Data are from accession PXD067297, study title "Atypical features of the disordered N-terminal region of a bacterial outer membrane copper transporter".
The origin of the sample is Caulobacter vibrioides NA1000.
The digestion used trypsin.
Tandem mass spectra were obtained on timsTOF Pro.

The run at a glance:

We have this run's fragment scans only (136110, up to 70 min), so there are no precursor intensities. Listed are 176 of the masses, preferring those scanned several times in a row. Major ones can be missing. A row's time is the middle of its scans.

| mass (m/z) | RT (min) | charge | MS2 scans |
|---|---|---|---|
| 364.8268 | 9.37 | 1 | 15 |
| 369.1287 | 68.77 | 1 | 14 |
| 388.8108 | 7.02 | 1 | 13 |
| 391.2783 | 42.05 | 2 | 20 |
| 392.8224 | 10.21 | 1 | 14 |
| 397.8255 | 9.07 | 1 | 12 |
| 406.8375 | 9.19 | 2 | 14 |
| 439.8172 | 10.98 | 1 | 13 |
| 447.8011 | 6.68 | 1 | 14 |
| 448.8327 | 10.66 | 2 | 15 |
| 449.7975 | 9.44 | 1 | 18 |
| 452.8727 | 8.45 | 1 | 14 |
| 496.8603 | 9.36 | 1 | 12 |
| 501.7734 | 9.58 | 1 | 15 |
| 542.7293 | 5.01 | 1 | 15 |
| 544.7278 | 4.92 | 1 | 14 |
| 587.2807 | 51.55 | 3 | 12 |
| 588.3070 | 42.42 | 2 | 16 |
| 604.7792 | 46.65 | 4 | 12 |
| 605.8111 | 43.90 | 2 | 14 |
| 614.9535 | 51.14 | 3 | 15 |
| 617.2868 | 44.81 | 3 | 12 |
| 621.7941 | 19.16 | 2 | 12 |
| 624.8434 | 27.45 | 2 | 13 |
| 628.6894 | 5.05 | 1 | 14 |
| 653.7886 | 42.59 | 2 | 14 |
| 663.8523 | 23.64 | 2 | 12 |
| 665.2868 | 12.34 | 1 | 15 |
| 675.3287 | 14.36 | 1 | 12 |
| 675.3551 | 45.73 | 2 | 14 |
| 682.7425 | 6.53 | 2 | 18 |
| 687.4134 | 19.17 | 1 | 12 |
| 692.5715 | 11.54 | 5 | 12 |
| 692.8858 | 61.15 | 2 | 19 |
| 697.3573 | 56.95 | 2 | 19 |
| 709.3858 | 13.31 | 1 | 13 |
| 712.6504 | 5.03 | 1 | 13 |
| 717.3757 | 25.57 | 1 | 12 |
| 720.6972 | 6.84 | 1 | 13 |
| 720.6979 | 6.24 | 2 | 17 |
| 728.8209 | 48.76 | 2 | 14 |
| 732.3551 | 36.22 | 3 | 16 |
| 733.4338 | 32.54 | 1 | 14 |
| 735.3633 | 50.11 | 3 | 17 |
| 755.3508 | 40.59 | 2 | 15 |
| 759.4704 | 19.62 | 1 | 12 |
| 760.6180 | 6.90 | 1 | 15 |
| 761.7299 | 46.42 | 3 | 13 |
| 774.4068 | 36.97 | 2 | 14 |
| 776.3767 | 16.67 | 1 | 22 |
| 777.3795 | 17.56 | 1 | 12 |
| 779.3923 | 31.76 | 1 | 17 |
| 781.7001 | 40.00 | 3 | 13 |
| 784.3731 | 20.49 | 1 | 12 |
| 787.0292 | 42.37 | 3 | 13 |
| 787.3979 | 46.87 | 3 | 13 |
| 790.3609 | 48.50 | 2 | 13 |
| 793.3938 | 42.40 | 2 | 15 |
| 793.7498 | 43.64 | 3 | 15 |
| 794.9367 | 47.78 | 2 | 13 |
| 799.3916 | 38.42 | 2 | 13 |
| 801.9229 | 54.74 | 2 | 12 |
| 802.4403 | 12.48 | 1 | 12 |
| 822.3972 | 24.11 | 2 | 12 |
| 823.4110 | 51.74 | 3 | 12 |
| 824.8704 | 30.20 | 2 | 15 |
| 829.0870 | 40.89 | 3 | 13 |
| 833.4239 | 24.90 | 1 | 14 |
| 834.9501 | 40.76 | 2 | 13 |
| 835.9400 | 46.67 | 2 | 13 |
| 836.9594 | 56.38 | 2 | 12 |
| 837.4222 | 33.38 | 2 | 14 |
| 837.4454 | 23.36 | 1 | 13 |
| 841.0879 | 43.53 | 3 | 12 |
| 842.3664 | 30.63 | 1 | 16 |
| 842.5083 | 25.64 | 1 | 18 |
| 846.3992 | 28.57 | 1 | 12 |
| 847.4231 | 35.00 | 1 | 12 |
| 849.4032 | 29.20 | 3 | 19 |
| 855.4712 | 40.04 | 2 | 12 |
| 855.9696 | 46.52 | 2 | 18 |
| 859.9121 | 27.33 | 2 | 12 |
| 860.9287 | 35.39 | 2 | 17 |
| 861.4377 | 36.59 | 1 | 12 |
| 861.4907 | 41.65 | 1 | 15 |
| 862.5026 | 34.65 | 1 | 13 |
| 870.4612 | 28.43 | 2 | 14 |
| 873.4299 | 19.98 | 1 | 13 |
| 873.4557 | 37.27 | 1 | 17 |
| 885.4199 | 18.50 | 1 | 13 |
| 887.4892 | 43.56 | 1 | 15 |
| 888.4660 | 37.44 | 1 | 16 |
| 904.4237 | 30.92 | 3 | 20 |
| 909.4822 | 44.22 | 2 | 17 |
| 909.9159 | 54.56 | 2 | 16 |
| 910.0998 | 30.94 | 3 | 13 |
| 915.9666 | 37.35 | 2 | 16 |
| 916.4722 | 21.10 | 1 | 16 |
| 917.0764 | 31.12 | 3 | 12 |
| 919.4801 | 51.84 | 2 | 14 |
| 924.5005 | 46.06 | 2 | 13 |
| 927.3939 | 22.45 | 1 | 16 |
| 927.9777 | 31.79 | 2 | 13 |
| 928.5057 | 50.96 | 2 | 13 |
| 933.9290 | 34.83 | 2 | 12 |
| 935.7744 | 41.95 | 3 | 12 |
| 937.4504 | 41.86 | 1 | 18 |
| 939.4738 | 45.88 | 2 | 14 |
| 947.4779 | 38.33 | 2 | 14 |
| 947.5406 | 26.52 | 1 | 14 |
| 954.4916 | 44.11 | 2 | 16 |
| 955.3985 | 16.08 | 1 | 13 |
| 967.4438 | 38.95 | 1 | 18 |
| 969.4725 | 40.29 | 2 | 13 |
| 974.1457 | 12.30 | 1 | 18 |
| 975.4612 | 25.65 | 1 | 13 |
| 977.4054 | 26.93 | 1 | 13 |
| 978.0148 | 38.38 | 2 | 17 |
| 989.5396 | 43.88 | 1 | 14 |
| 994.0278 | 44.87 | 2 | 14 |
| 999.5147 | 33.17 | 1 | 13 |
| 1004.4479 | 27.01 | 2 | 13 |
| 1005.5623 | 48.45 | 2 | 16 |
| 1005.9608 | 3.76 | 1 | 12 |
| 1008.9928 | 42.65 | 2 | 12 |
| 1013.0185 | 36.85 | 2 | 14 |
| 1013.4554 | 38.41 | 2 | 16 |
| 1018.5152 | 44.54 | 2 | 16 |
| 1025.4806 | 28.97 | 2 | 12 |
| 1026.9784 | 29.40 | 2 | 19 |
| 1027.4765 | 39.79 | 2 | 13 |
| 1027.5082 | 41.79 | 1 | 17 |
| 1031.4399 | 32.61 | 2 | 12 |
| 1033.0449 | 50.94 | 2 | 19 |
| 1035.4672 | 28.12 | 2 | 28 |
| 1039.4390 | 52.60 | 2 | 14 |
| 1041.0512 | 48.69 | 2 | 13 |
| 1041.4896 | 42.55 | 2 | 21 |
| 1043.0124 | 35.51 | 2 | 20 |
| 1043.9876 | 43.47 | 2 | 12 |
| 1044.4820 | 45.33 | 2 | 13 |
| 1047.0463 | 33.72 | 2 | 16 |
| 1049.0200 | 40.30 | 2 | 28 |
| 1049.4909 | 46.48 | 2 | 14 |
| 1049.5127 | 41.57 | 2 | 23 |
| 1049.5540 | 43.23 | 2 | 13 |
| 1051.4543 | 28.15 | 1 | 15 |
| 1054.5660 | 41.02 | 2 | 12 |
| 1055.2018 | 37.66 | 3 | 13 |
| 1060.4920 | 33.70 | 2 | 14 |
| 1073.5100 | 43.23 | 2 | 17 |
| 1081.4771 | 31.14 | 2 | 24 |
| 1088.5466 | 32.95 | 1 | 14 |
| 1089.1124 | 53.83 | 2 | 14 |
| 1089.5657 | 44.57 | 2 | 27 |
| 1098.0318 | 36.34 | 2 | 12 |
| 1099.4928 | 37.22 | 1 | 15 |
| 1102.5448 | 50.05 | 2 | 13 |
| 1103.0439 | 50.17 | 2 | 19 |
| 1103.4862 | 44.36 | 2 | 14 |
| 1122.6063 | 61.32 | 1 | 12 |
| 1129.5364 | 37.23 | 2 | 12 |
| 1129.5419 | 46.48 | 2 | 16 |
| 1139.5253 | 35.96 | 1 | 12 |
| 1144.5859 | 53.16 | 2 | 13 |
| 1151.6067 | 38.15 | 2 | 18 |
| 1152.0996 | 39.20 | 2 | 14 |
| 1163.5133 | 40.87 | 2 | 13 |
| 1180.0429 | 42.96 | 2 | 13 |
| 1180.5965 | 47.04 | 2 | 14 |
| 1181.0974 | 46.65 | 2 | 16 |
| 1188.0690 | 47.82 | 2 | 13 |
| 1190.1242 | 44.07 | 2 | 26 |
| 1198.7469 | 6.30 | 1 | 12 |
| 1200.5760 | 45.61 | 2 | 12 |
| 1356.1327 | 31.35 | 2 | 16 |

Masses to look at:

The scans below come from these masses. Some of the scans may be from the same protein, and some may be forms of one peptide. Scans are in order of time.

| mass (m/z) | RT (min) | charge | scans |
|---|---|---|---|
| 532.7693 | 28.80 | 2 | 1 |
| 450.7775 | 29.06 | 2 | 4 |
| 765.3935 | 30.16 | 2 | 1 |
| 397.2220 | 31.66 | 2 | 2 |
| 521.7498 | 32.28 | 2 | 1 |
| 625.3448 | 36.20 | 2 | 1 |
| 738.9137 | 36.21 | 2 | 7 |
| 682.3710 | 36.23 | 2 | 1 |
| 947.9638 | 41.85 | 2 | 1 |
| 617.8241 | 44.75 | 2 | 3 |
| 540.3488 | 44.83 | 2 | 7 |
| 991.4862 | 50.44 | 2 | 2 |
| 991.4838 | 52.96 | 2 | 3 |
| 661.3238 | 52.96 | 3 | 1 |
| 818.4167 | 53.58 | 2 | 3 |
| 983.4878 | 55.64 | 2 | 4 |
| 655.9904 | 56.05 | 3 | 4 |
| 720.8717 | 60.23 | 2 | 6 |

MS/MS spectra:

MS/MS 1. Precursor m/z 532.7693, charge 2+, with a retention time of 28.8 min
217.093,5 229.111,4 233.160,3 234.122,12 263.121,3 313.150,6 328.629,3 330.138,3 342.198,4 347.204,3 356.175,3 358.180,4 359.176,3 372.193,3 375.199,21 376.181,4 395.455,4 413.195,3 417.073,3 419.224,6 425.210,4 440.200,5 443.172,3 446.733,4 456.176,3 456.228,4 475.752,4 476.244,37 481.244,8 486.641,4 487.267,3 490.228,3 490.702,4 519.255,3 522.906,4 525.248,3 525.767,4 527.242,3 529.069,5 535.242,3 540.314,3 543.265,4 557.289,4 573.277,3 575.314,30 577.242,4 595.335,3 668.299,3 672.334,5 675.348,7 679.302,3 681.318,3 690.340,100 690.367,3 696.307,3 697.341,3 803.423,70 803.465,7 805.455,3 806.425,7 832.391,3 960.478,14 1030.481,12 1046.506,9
Peaks accounted for:
mz,ion
419.22,y5
476.24,y6
575.31,y7
690.34,y8
803.42,y9
475.75,y10^2+
375.20,b3
490.23,b4
672.33,y8-H2O
234.12,a2
347.20,a3
Best candidate: NFLDVGGGASK
Match probability: 99%
From: Succinate--CoA ligase [ADP-forming] subunit beta (sucC, B8GYZ1)

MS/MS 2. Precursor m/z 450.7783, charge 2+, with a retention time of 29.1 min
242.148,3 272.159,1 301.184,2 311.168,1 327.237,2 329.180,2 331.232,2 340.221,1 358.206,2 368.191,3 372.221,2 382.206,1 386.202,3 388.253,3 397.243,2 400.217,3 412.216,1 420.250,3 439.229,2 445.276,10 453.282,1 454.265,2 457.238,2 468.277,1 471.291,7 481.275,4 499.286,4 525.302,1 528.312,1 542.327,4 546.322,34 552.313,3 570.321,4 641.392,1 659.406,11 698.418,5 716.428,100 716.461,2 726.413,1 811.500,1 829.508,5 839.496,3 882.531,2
Peaks accounted for:
mz,ion
331.23,y3
388.25,y4
445.28,y5
546.32,y6
659.41,y7
716.43,y8
829.51,y9
242.15,b3
570.32,b7
528.31,y6-H2O
641.39,y7-H2O
698.42,y8-H2O
811.50,y9-H2O
552.31,b7-H2O
542.33,a7
272.16,internal GLT
329.18,internal GLTG
Best candidate: ALGLTGGLAK
Match probability: 99%
From: Succinate--CoA ligase [ADP-forming] subunit beta (sucC, B8GYZ1)

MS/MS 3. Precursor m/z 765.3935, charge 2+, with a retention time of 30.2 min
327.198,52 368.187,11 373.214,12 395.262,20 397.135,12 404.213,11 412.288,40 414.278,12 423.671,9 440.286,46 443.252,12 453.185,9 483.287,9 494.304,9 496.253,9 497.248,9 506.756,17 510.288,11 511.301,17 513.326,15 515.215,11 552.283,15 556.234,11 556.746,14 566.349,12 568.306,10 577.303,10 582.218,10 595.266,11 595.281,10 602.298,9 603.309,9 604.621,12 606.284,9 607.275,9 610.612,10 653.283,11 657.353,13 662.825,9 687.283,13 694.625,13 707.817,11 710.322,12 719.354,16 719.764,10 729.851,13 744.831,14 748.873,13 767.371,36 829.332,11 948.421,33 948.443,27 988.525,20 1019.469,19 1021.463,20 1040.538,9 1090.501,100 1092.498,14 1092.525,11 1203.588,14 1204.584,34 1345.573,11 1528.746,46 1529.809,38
Peaks accounted for:
mz,ion
404.21,y4
606.28,y6
719.35,y7
948.42,y9
1019.47,y10
1090.50,y11
1203.59,y12
602.30,y12^2+
327.20,b3
440.29,b4
494.30,b5-NH3
412.29,a4
Best candidate: LNVIAANDLSDGAEK
Match probability: 99%
From: Succinate--CoA ligase [ADP-forming] subunit beta (sucC, B8GYZ1)

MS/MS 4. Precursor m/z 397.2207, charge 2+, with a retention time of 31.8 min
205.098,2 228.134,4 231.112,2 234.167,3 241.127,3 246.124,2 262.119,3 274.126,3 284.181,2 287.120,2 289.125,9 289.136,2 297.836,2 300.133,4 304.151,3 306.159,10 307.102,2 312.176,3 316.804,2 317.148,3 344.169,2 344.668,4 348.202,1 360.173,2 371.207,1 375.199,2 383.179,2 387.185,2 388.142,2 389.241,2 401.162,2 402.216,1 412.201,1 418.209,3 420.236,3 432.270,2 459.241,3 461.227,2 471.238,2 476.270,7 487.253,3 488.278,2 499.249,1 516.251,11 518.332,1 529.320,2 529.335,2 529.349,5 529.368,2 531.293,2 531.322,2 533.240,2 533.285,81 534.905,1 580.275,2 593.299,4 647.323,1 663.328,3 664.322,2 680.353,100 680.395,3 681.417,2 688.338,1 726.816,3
Peaks accounted for:
mz,ion
306.16,y2
476.27,y4
533.29,y5
680.35,y6
375.20,b4
488.28,b5
289.14,y2-NH3
402.22,y3-NH3
459.24,y4-NH3
516.25,y5-NH3
663.33,y6-NH3
205.10,internal FG
228.13,internal GGI
262.12,internal FGG
Best candidate: IFGGIMR
Match probability: 99%
From: Succinate--CoA ligase [ADP-forming] subunit beta (sucC, B8GYZ1)

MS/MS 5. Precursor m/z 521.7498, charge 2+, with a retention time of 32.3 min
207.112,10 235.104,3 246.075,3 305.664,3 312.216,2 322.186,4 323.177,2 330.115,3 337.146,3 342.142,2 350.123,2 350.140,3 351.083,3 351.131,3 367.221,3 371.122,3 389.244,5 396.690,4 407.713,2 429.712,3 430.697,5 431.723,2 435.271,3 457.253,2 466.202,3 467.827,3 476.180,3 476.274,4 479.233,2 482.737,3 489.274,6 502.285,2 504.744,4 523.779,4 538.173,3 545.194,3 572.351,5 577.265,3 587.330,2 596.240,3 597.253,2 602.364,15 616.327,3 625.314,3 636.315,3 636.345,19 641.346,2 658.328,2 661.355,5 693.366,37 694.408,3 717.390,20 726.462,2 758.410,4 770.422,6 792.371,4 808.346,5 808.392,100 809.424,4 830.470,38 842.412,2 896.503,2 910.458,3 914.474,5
Peaks accounted for:
mz,ion
322.19,y2
435.27,y3
636.35,y5
693.37,y6
808.39,y7
235.10,b2
207.11,a2
Best candidate: SFDGNSLFR
Match probability: 98%
From: Succinate--CoA ligase [ADP-forming] subunit beta (sucC, B8GYZ1)

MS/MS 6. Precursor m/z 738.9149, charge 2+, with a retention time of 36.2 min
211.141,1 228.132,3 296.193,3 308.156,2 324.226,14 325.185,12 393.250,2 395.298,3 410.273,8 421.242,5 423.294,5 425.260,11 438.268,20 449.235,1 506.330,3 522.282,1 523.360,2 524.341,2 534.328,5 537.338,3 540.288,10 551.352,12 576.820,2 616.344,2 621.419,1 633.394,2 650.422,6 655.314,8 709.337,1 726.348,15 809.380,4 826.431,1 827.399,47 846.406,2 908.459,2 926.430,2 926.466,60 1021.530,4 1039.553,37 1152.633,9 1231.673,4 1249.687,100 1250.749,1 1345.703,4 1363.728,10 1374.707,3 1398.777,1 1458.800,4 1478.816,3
Peaks accounted for:
mz,ion
425.26,y3
540.29,y4
655.31,y5
726.35,y6
827.40,y7
926.47,y8
1039.55,y9
1152.63,y10
576.82,y10^2+
1249.69,y11
1363.73,y12
228.13,b2
325.19,b3
438.27,b4
551.35,b5
650.42,b6
809.38,y7-H2O
908.46,y8-H2O
1021.53,y9-H2O
1231.67,y11-H2O
616.34,y11-H2O^2+
308.16,b3-NH3
421.24,b4-NH3
534.33,b5-NH3
633.39,b6-NH3
410.27,a4
523.36,a5
211.14,internal PL
324.23,internal PLI
423.29,internal PLIV
524.34,internal PLIVT
Best candidate: INPLIVTADDHLR
Match probability: 99%
From: Succinate--CoA ligase [ADP-forming] subunit beta (sucC, B8GYZ1)

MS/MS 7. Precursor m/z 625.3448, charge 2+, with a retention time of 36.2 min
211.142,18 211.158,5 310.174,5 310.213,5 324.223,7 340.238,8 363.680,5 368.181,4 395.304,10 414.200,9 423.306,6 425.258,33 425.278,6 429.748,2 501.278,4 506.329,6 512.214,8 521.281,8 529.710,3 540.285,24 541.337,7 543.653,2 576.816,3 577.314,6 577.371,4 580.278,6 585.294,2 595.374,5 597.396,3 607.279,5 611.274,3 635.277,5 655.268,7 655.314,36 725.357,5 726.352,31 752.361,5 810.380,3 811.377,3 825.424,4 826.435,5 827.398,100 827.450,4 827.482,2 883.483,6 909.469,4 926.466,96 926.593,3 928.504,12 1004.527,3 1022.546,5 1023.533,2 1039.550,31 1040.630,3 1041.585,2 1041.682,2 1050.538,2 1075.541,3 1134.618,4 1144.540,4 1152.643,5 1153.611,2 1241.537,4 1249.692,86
Against scan 6, this peptide measures about 227.14 Da lighter. The peaks in common include that scan's y4, y5, y6, y7, y8, y9, y10 and y10^2+.
Peaks accounted for:
mz,ion
425.26,y3
540.29,y4
655.31,y5
726.35,y6
363.68,y6^2+
827.40,y7
414.20,y7^2+
926.47,y8
1039.55,y9
1152.64,y10
576.82,y10^2+
211.14,b2
324.22,b3
595.37,b6
825.42,b8
810.38,y7-NH3
1022.55,y9-NH3
1134.62,y10-H2O
506.33,b5-H2O
577.37,b6-H2O
Best candidate: PLIVTADDHLR
Match probability: 99%
From: Succinate--CoA ligase [ADP-forming] subunit beta (sucC, B8GYZ1)

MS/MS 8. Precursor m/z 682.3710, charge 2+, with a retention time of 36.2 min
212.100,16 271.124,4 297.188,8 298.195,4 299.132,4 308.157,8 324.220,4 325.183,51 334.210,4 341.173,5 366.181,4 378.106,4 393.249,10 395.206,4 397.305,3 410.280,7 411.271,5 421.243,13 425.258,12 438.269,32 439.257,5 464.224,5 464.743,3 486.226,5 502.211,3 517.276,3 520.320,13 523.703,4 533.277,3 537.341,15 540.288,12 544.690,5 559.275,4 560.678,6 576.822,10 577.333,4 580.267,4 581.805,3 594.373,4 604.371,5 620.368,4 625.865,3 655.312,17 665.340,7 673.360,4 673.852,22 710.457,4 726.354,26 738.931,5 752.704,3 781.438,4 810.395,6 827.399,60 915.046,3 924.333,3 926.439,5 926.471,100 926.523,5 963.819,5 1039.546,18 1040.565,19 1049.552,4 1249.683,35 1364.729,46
Compared with scan 6, the neutral mass is about 113.09 Da lighter. The peaks in common include that scan's y4, y5, y6, y7, y8, y9, y10^2+ and y11. Moved by the same mass: that scan's b3 to 212.10 (b2 here), b4 to 325.18 (b3 here), b5 to 438.27 (b4 here), b6 to 537.34 (b5 here).
Peaks accounted for:
mz,ion
425.26,y3
540.29,y4
655.31,y5
726.35,y6
827.40,y7
926.47,y8
1039.55,y9
576.82,y10^2+
1249.68,y11
212.10,b2
325.18,b3
438.27,b4
537.34,b5
308.16,b3-NH3
421.24,b4-NH3
520.32,b5-NH3
620.37,b6-H2O
297.19,a3
673.36,prec-H2O^2+
673.85,prec-NH3^2+
Best candidate: NPLIVTADDHLR
Match probability: 99%
From: Succinate--CoA ligase [ADP-forming] subunit beta (sucC, B8GYZ1)

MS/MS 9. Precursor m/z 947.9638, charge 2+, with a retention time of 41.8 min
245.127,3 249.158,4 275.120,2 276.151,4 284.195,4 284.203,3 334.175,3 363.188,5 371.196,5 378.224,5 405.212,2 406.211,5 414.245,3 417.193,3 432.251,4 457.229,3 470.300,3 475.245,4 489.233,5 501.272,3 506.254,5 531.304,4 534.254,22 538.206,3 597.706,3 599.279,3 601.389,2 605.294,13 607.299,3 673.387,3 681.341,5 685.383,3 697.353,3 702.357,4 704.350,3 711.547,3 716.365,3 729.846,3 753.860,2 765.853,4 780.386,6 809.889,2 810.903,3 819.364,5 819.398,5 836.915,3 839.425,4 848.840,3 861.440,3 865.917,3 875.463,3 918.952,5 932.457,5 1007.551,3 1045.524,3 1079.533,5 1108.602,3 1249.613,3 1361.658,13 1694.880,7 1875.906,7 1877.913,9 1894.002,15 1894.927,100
Peaks accounted for:
mz,ion
276.15,y2
363.19,y3
605.29,y7
704.35,y8
819.40,y9
932.46,y10
1079.53,y11
1361.66,y14
681.34,y14^2+
809.89,y17^2+
334.18,b3
405.21,b4
534.25,b5
702.36,b7
417.19,y4-NH3
865.92,b18-NH3^2+
249.16,a2
Best candidate: LYGAEPANFLDVGGGASKE
Match probability: 99%
From: Succinate--CoA ligase [ADP-forming] subunit beta (sucC, B8GYZ1)

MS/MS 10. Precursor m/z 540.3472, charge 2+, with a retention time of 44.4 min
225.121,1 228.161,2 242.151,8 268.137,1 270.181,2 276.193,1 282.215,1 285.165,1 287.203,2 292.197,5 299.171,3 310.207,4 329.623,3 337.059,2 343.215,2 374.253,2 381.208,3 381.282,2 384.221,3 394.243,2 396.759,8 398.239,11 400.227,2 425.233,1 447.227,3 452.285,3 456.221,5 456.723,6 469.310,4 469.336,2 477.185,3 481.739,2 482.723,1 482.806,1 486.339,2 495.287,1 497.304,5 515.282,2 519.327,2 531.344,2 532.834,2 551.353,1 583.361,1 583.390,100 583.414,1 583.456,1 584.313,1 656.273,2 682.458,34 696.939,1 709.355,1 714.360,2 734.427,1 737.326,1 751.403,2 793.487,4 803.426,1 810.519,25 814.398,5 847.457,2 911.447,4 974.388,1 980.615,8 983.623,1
Peaks accounted for:
mz,ion
486.34,y4
583.39,y5
292.20,y5^2+
682.46,y6
810.52,y7
980.62,y9
270.18,b3
398.24,b4
497.30,b5
469.31,y4-NH3
793.49,y7-NH3
381.21,b4-NH3
531.34,prec-H2O^2+
242.15,internal LQ
299.17,internal GLQ
Best candidate: VGLQVPLVVR
Match probability: 99%
From: Succinate--CoA ligase [ADP-forming] subunit beta (sucC, B8GYZ1)

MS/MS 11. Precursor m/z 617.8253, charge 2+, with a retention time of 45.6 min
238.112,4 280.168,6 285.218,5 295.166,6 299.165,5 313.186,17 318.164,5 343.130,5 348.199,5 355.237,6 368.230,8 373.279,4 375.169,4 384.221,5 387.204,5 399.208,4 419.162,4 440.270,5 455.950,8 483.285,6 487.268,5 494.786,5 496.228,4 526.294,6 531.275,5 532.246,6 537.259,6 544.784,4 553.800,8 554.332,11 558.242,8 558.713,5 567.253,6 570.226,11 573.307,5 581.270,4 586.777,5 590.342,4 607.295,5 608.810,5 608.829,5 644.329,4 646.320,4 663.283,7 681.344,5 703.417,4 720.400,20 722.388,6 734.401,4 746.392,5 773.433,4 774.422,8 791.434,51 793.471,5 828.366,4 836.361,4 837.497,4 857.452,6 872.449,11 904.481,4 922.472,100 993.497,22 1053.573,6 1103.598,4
Peaks accounted for:
mz,ion
373.28,y3
720.40,y6
791.43,y7
922.47,y8
993.50,y9
553.80,y10^2+
313.19,b4
773.43,y7-H2O
573.31,y11-H2O^2+
608.83,prec-H2O^2+
375.17,internal AMAT
387.20,internal LAMA
419.16,internal ATMD
Best candidate: AGLAMATMDIIK
Match probability: 99%
From: Succinate--CoA ligase [ADP-forming] subunit beta (sucC, B8GYZ1)

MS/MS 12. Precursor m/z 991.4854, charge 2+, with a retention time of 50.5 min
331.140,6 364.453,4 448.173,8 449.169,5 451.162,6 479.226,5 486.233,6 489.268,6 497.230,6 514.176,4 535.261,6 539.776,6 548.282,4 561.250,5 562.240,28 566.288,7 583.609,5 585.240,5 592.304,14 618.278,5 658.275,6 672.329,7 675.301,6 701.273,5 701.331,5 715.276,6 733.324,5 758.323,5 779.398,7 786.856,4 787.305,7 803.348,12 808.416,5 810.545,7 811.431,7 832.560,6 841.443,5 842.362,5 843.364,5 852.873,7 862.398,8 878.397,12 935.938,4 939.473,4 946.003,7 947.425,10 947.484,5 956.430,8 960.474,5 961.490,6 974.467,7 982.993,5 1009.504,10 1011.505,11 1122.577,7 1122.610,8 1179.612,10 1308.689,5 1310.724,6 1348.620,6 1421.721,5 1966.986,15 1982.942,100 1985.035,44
Peaks accounted for:
mz,ion
1009.50,y9
1122.58,y10
1179.61,y11
1421.72,y14
331.14,b3
561.25,b5
675.30,b6
803.35,b8
658.28,b6-NH3
715.28,b7-NH3
842.36,b9-H2O
843.36,b9-NH3
956.43,b10-NH3
Best candidate: IGC(cam)MVNGAGLAM(ox)ATMDIIK
Match probability: 55%
Other possibilities: IGC(cam)MVNGAGLAMATM(ox)DIIK (30%)
These differ only in where the modification sits.
From: Succinate--CoA ligase [ADP-forming] subunit beta (sucC, B8GYZ1)

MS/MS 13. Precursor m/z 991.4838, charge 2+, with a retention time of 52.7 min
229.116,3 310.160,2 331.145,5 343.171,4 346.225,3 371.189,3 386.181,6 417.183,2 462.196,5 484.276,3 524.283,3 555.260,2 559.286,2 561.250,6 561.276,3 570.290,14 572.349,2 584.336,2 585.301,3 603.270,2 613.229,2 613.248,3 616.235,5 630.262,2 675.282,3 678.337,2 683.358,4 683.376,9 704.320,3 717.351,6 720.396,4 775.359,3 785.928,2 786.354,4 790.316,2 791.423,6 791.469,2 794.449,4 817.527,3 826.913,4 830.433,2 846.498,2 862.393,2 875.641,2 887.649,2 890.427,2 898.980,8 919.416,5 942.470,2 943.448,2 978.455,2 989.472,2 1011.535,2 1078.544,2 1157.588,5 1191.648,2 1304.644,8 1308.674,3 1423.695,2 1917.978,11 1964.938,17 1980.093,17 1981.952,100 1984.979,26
Peaks accounted for:
mz,ion
720.40,y6
791.42,y7
331.15,b3
561.25,b5
675.28,b6
1981.95,prec
Best candidate: IGC(cam)MVNGAGLAM(ox)ATMDIIK
Match probability: 65%
From: Succinate--CoA ligase [ADP-forming] subunit beta (sucC, B8GYZ1), if the peptide is right

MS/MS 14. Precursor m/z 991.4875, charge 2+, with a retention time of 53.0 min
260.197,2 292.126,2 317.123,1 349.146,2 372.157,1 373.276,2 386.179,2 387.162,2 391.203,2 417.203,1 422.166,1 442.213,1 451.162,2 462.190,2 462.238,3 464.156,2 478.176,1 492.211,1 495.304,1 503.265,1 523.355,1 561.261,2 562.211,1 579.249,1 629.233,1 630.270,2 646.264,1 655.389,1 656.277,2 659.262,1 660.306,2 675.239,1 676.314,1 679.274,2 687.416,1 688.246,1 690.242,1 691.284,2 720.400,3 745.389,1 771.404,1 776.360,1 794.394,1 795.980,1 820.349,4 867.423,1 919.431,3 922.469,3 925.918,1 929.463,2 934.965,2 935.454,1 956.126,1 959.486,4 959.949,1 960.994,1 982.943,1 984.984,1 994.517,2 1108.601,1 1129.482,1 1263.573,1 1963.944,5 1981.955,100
Compared with scan 11, the neutral mass is about 747.32 Da heavier. The peaks in common include that scan's y3, y6 and y8.
Peaks accounted for:
mz,ion
260.20,y2
373.28,y3
720.40,y6
922.47,y8
478.18,b4
691.28,b6
925.92,y18-H2O^2+
1981.96,prec
Best candidate: IGC(cam)M(ox)VNGAGLAMATMDIIK
Match probability: 65%
From: Succinate--CoA ligase [ADP-forming] subunit beta (sucC, B8GYZ1), if the peptide is right

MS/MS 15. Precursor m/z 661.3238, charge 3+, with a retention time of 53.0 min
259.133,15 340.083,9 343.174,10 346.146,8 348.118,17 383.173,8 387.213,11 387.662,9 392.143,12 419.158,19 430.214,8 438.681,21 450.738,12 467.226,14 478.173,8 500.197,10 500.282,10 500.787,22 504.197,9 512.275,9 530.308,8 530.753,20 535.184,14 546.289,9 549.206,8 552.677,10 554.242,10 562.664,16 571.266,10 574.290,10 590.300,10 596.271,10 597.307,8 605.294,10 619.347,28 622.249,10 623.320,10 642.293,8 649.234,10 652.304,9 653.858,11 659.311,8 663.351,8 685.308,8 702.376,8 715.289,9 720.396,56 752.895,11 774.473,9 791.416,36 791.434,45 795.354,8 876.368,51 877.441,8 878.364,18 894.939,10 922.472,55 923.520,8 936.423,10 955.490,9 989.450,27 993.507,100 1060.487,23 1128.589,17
Against scan 11, the neutral mass is about 747.31 Da heavier. The peaks in common include scan 11's y6, y7, y8 and y9. Moved by the same mass: scan 11's b4 to 1060.49 (b11 here).
Peaks accounted for:
mz,ion
619.35,y5
720.40,y6
791.43,y7
922.47,y8
993.51,y9
752.90,y15^2+
478.17,b4
876.37,b9
989.45,b10
1060.49,b11
387.21,y7-H2O^2+
419.16,internal ATMD
Best candidate: IGC(cam)M(ox)VNGAGLAMATMDIIK
Match probability: 90%
From: Succinate--CoA ligase [ADP-forming] subunit beta (sucC, B8GYZ1)

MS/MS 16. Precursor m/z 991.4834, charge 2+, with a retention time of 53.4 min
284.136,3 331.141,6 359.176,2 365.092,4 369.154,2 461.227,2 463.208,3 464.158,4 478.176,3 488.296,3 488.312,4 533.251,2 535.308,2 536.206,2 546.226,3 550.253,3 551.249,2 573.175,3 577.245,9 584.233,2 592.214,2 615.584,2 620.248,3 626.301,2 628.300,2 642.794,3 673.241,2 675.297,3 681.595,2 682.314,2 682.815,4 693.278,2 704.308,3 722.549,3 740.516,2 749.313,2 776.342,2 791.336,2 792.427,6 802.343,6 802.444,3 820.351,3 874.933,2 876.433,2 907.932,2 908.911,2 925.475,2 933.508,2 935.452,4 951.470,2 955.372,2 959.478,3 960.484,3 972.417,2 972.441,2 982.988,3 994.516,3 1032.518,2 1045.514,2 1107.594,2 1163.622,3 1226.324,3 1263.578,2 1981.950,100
Peaks accounted for:
mz,ion
488.31,y4
1163.62,y11
331.14,b3
478.18,b4
577.25,b5
972.42,b10-NH3
959.48,prec-CH4SO^2+
982.99,prec-NH3^2+
1981.95,prec
Best candidate: IGC(cam)M(ox)VNGAGLAMATMDIIK
Match probability: 65%
From: Succinate--CoA ligase [ADP-forming] subunit beta (sucC, B8GYZ1), if the peptide is right

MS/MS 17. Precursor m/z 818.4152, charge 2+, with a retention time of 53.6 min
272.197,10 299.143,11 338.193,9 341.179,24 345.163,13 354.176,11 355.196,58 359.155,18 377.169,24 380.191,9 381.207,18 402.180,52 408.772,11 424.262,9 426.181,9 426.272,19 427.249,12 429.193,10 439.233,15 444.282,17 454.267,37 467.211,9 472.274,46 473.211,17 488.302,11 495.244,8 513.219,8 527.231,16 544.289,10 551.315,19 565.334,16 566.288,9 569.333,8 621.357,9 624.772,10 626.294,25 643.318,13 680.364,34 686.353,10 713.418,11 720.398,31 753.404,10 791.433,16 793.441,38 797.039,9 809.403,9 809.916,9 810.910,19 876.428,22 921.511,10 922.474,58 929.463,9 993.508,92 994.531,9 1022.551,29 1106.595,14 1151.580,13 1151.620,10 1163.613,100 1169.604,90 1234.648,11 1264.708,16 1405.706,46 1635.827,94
Compared with scan 11, the neutral mass is about 401.18 Da heavier. The peaks in common include that scan's y6, y7, y8 and y9.
Peaks accounted for:
mz,ion
488.30,y4
720.40,y6
791.43,y7
922.47,y8
993.51,y9
1106.60,y10
1163.61,y11
1234.65,y12
1405.71,y14
345.16,b3
402.18,b4
473.21,b5
643.32,b7
513.22,b6-NH3
626.29,b7-NH3
809.40,prec-H2O^2+
809.92,prec-NH3^2+
1635.83,prec
Best candidate: MVNGAGLAMATMDIIK
Match probability: 99%
From: Succinate--CoA ligase [ADP-forming] subunit beta (sucC, B8GYZ1)

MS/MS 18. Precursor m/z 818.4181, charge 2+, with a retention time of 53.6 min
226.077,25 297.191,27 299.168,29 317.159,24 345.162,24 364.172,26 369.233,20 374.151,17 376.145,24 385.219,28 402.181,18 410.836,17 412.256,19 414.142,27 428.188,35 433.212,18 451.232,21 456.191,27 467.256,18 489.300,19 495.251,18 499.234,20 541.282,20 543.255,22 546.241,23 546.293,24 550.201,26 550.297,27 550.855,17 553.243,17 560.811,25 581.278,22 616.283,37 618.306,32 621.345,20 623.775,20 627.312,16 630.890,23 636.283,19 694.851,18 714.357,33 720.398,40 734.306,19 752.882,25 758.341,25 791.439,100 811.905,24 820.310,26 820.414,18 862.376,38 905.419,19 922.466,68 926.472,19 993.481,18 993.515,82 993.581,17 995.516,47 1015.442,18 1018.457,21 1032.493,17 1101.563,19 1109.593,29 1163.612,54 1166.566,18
Same precursor as scan 17 and at about the same time. Recurring here: that scan's b3, b4, y6, y7, y8, y9 and y11.
Peaks accounted for:
mz,ion
720.40,y6
791.44,y7
922.47,y8
993.52,y9
1163.61,y11
752.88,y15^2+
345.16,b3
402.18,b4
714.36,b8
694.85,y14-NH3^2+
456.19,b5-NH3
317.16,a3
Best candidate: MVNGAGLAMATMDIIK
Match probability: 99%
From: Succinate--CoA ligase [ADP-forming] subunit beta (sucC, B8GYZ1)

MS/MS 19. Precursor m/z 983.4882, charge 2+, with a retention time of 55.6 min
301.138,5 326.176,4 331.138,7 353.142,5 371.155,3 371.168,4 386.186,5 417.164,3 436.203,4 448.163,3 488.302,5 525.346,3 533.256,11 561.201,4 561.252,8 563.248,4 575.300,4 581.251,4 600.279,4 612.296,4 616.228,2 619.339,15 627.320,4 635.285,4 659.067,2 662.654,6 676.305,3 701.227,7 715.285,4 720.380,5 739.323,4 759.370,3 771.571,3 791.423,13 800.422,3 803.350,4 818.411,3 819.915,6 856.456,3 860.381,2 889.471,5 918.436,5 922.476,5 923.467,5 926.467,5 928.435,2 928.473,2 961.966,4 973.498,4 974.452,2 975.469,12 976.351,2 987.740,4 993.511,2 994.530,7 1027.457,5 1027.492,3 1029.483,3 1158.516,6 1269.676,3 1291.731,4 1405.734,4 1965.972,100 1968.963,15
Compared with scan 15, this peptide measures about 15.99 Da lighter. The peaks in common include scan 15's y5, y7, y8 and y9. Shifted by that mass: that scan's b9 to 860.38.
Peaks accounted for:
mz,ion
488.30,y4
619.34,y5
791.42,y7
922.48,y8
993.51,y9
1405.73,y14
818.41,y16^2+
331.14,b3
561.25,b5
803.35,b8
860.38,b9
918.44,y18-NH3^2+
715.29,b7-NH3
1027.46,b11-NH3
1158.52,b12-NH3
533.26,a5
448.16,internal GC(cam)MV
Best candidate: IGC(cam)MVNGAGLAMATMDIIK
Match probability: 99%
From: Succinate--CoA ligase [ADP-forming] subunit beta (sucC, B8GYZ1)

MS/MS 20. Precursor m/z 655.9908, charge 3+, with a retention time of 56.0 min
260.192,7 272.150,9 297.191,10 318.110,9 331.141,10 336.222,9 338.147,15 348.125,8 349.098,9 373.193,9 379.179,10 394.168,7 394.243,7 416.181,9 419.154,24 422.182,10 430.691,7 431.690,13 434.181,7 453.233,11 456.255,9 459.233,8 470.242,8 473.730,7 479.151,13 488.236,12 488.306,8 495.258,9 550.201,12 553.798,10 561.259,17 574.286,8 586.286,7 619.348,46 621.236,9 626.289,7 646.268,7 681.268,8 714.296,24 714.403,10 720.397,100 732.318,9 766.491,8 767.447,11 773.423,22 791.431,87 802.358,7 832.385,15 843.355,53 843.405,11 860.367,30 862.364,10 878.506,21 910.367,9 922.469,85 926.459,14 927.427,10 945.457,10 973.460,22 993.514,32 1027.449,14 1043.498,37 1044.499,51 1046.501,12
The same neutral mass as scan 19, in a different charge state and at about the same time. Shared peaks include that scan's b3, b5, b9, y4, y5, y7, y8 and y9.
Peaks accounted for:
mz,ion
260.19,y2
488.31,y4
619.35,y5
720.40,y6
791.43,y7
922.47,y8
993.51,y9
553.80,y10^2+
331.14,b3
561.26,b5
732.32,b7
860.37,b9
973.46,b10
1044.50,b11
773.42,y7-H2O
453.23,y8-NH3^2+
714.30,b7-H2O
843.36,b9-NH3
945.46,a10
349.10,internal GC(cam)M
373.19,internal GLAM
Best candidate: IGC(cam)MVNGAGLAMATMDIIK
Match probability: 99%
From: Succinate--CoA ligase [ADP-forming] subunit beta (sucC, B8GYZ1)

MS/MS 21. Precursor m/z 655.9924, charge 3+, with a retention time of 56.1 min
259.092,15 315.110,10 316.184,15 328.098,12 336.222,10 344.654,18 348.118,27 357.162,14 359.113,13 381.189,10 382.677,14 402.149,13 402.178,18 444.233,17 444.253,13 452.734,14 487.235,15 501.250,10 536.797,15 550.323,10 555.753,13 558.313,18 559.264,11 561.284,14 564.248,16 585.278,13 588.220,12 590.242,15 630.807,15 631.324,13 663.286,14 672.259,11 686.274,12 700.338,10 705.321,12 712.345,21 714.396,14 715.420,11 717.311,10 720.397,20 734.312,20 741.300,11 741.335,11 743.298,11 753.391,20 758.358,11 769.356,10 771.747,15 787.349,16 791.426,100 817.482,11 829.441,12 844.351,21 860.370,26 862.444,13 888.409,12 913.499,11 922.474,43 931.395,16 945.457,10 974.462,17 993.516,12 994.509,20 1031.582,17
Same precursor as scan 20 and at about the same time. The peaks in common include scan 20's b9, y6, y7, y8 and y9.
Peaks accounted for:
mz,ion
720.40,y6
791.43,y7
922.47,y8
993.52,y9
860.37,b9
452.73,y8-H2O^2+
402.18,internal MVNG
Best candidate: IGC(cam)MVNGAGLAMATMDIIK
Match probability: 90%
From: Succinate--CoA ligase [ADP-forming] subunit beta (sucC, B8GYZ1)

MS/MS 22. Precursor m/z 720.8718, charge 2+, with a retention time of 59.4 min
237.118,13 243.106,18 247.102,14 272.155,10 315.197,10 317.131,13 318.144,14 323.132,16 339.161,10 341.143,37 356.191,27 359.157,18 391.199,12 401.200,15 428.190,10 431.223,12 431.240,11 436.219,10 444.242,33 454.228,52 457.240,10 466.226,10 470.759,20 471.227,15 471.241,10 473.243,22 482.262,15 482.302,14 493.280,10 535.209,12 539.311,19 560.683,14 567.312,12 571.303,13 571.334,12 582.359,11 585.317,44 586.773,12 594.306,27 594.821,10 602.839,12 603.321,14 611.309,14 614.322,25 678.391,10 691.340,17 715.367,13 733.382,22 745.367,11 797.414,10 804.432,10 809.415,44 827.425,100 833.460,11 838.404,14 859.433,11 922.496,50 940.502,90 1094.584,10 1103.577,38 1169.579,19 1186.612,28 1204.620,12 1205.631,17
Peaks accounted for:
mz,ion
614.32,y5
359.16,b4
585.32,b6
827.43,b8
940.50,b9
1103.58,b10
1204.62,b11
838.40,y7-H2O
341.14,b4-H2O
454.23,b5-H2O
567.31,b6-H2O
809.42,b8-H2O
922.50,b9-H2O
1186.61,b11-H2O
356.19,internal LNQ
1205.63,b11 isotope
Best candidate: EAASLLNQLYTAF
Match probability: 99%
From: Succinate--CoA ligase [ADP-forming] subunit beta (sucC, B8GYZ1)

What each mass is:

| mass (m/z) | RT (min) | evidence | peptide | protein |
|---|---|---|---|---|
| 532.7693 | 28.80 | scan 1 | NFLDVGGGASK | sucC |
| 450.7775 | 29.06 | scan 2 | ALGLTGGLAK | sucC |
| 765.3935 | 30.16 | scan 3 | LNVIAANDLSDGAEK | sucC |
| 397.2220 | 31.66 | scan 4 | IFGGIMR | sucC |
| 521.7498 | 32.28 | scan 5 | SFDGNSLFR | sucC |
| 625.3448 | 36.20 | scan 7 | PLIVTADDHLR | sucC |
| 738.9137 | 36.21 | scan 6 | INPLIVTADDHLR | sucC |
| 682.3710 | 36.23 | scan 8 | NPLIVTADDHLR | sucC |
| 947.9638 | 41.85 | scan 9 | LYGAEPANFLDVGGGASKE | sucC |
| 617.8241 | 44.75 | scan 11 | AGLAMATMDIIK | sucC |
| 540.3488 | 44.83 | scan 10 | VGLQVPLVVR | sucC |
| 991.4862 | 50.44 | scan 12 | IGC(cam)MVNGAGLAM(ox)ATMDIIK (site uncertain) | sucC |
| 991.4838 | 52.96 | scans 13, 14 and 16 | IGC(cam)M(ox)VNGAGLAMATMDIIK (uncertain) | sucC, if the peptide is right |
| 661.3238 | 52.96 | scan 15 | IGC(cam)M(ox)VNGAGLAMATMDIIK | sucC |
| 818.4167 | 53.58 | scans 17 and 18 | MVNGAGLAMATMDIIK | sucC |
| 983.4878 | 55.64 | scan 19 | IGC(cam)MVNGAGLAMATMDIIK | sucC |
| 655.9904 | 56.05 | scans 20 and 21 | IGC(cam)MVNGAGLAMATMDIIK | sucC |
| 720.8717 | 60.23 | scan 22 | EAASLLNQLYTAF | sucC |

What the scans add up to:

- Scans 1, 2, 3, 4, 5, 6, 7, 8, 9, 10, 11, 12, 15, 17, 18, 19, 20, 21 and 22: 14 peptides of Succinate--CoA ligase [ADP-forming] subunit beta (sucC, B8GYZ1). These scans cover residues 176-198, 208-220, 227-235, 269-306, 328-334, 349-358 and 376-390 of its 399 residues. Scans 13, 14 and 16 may belong here too.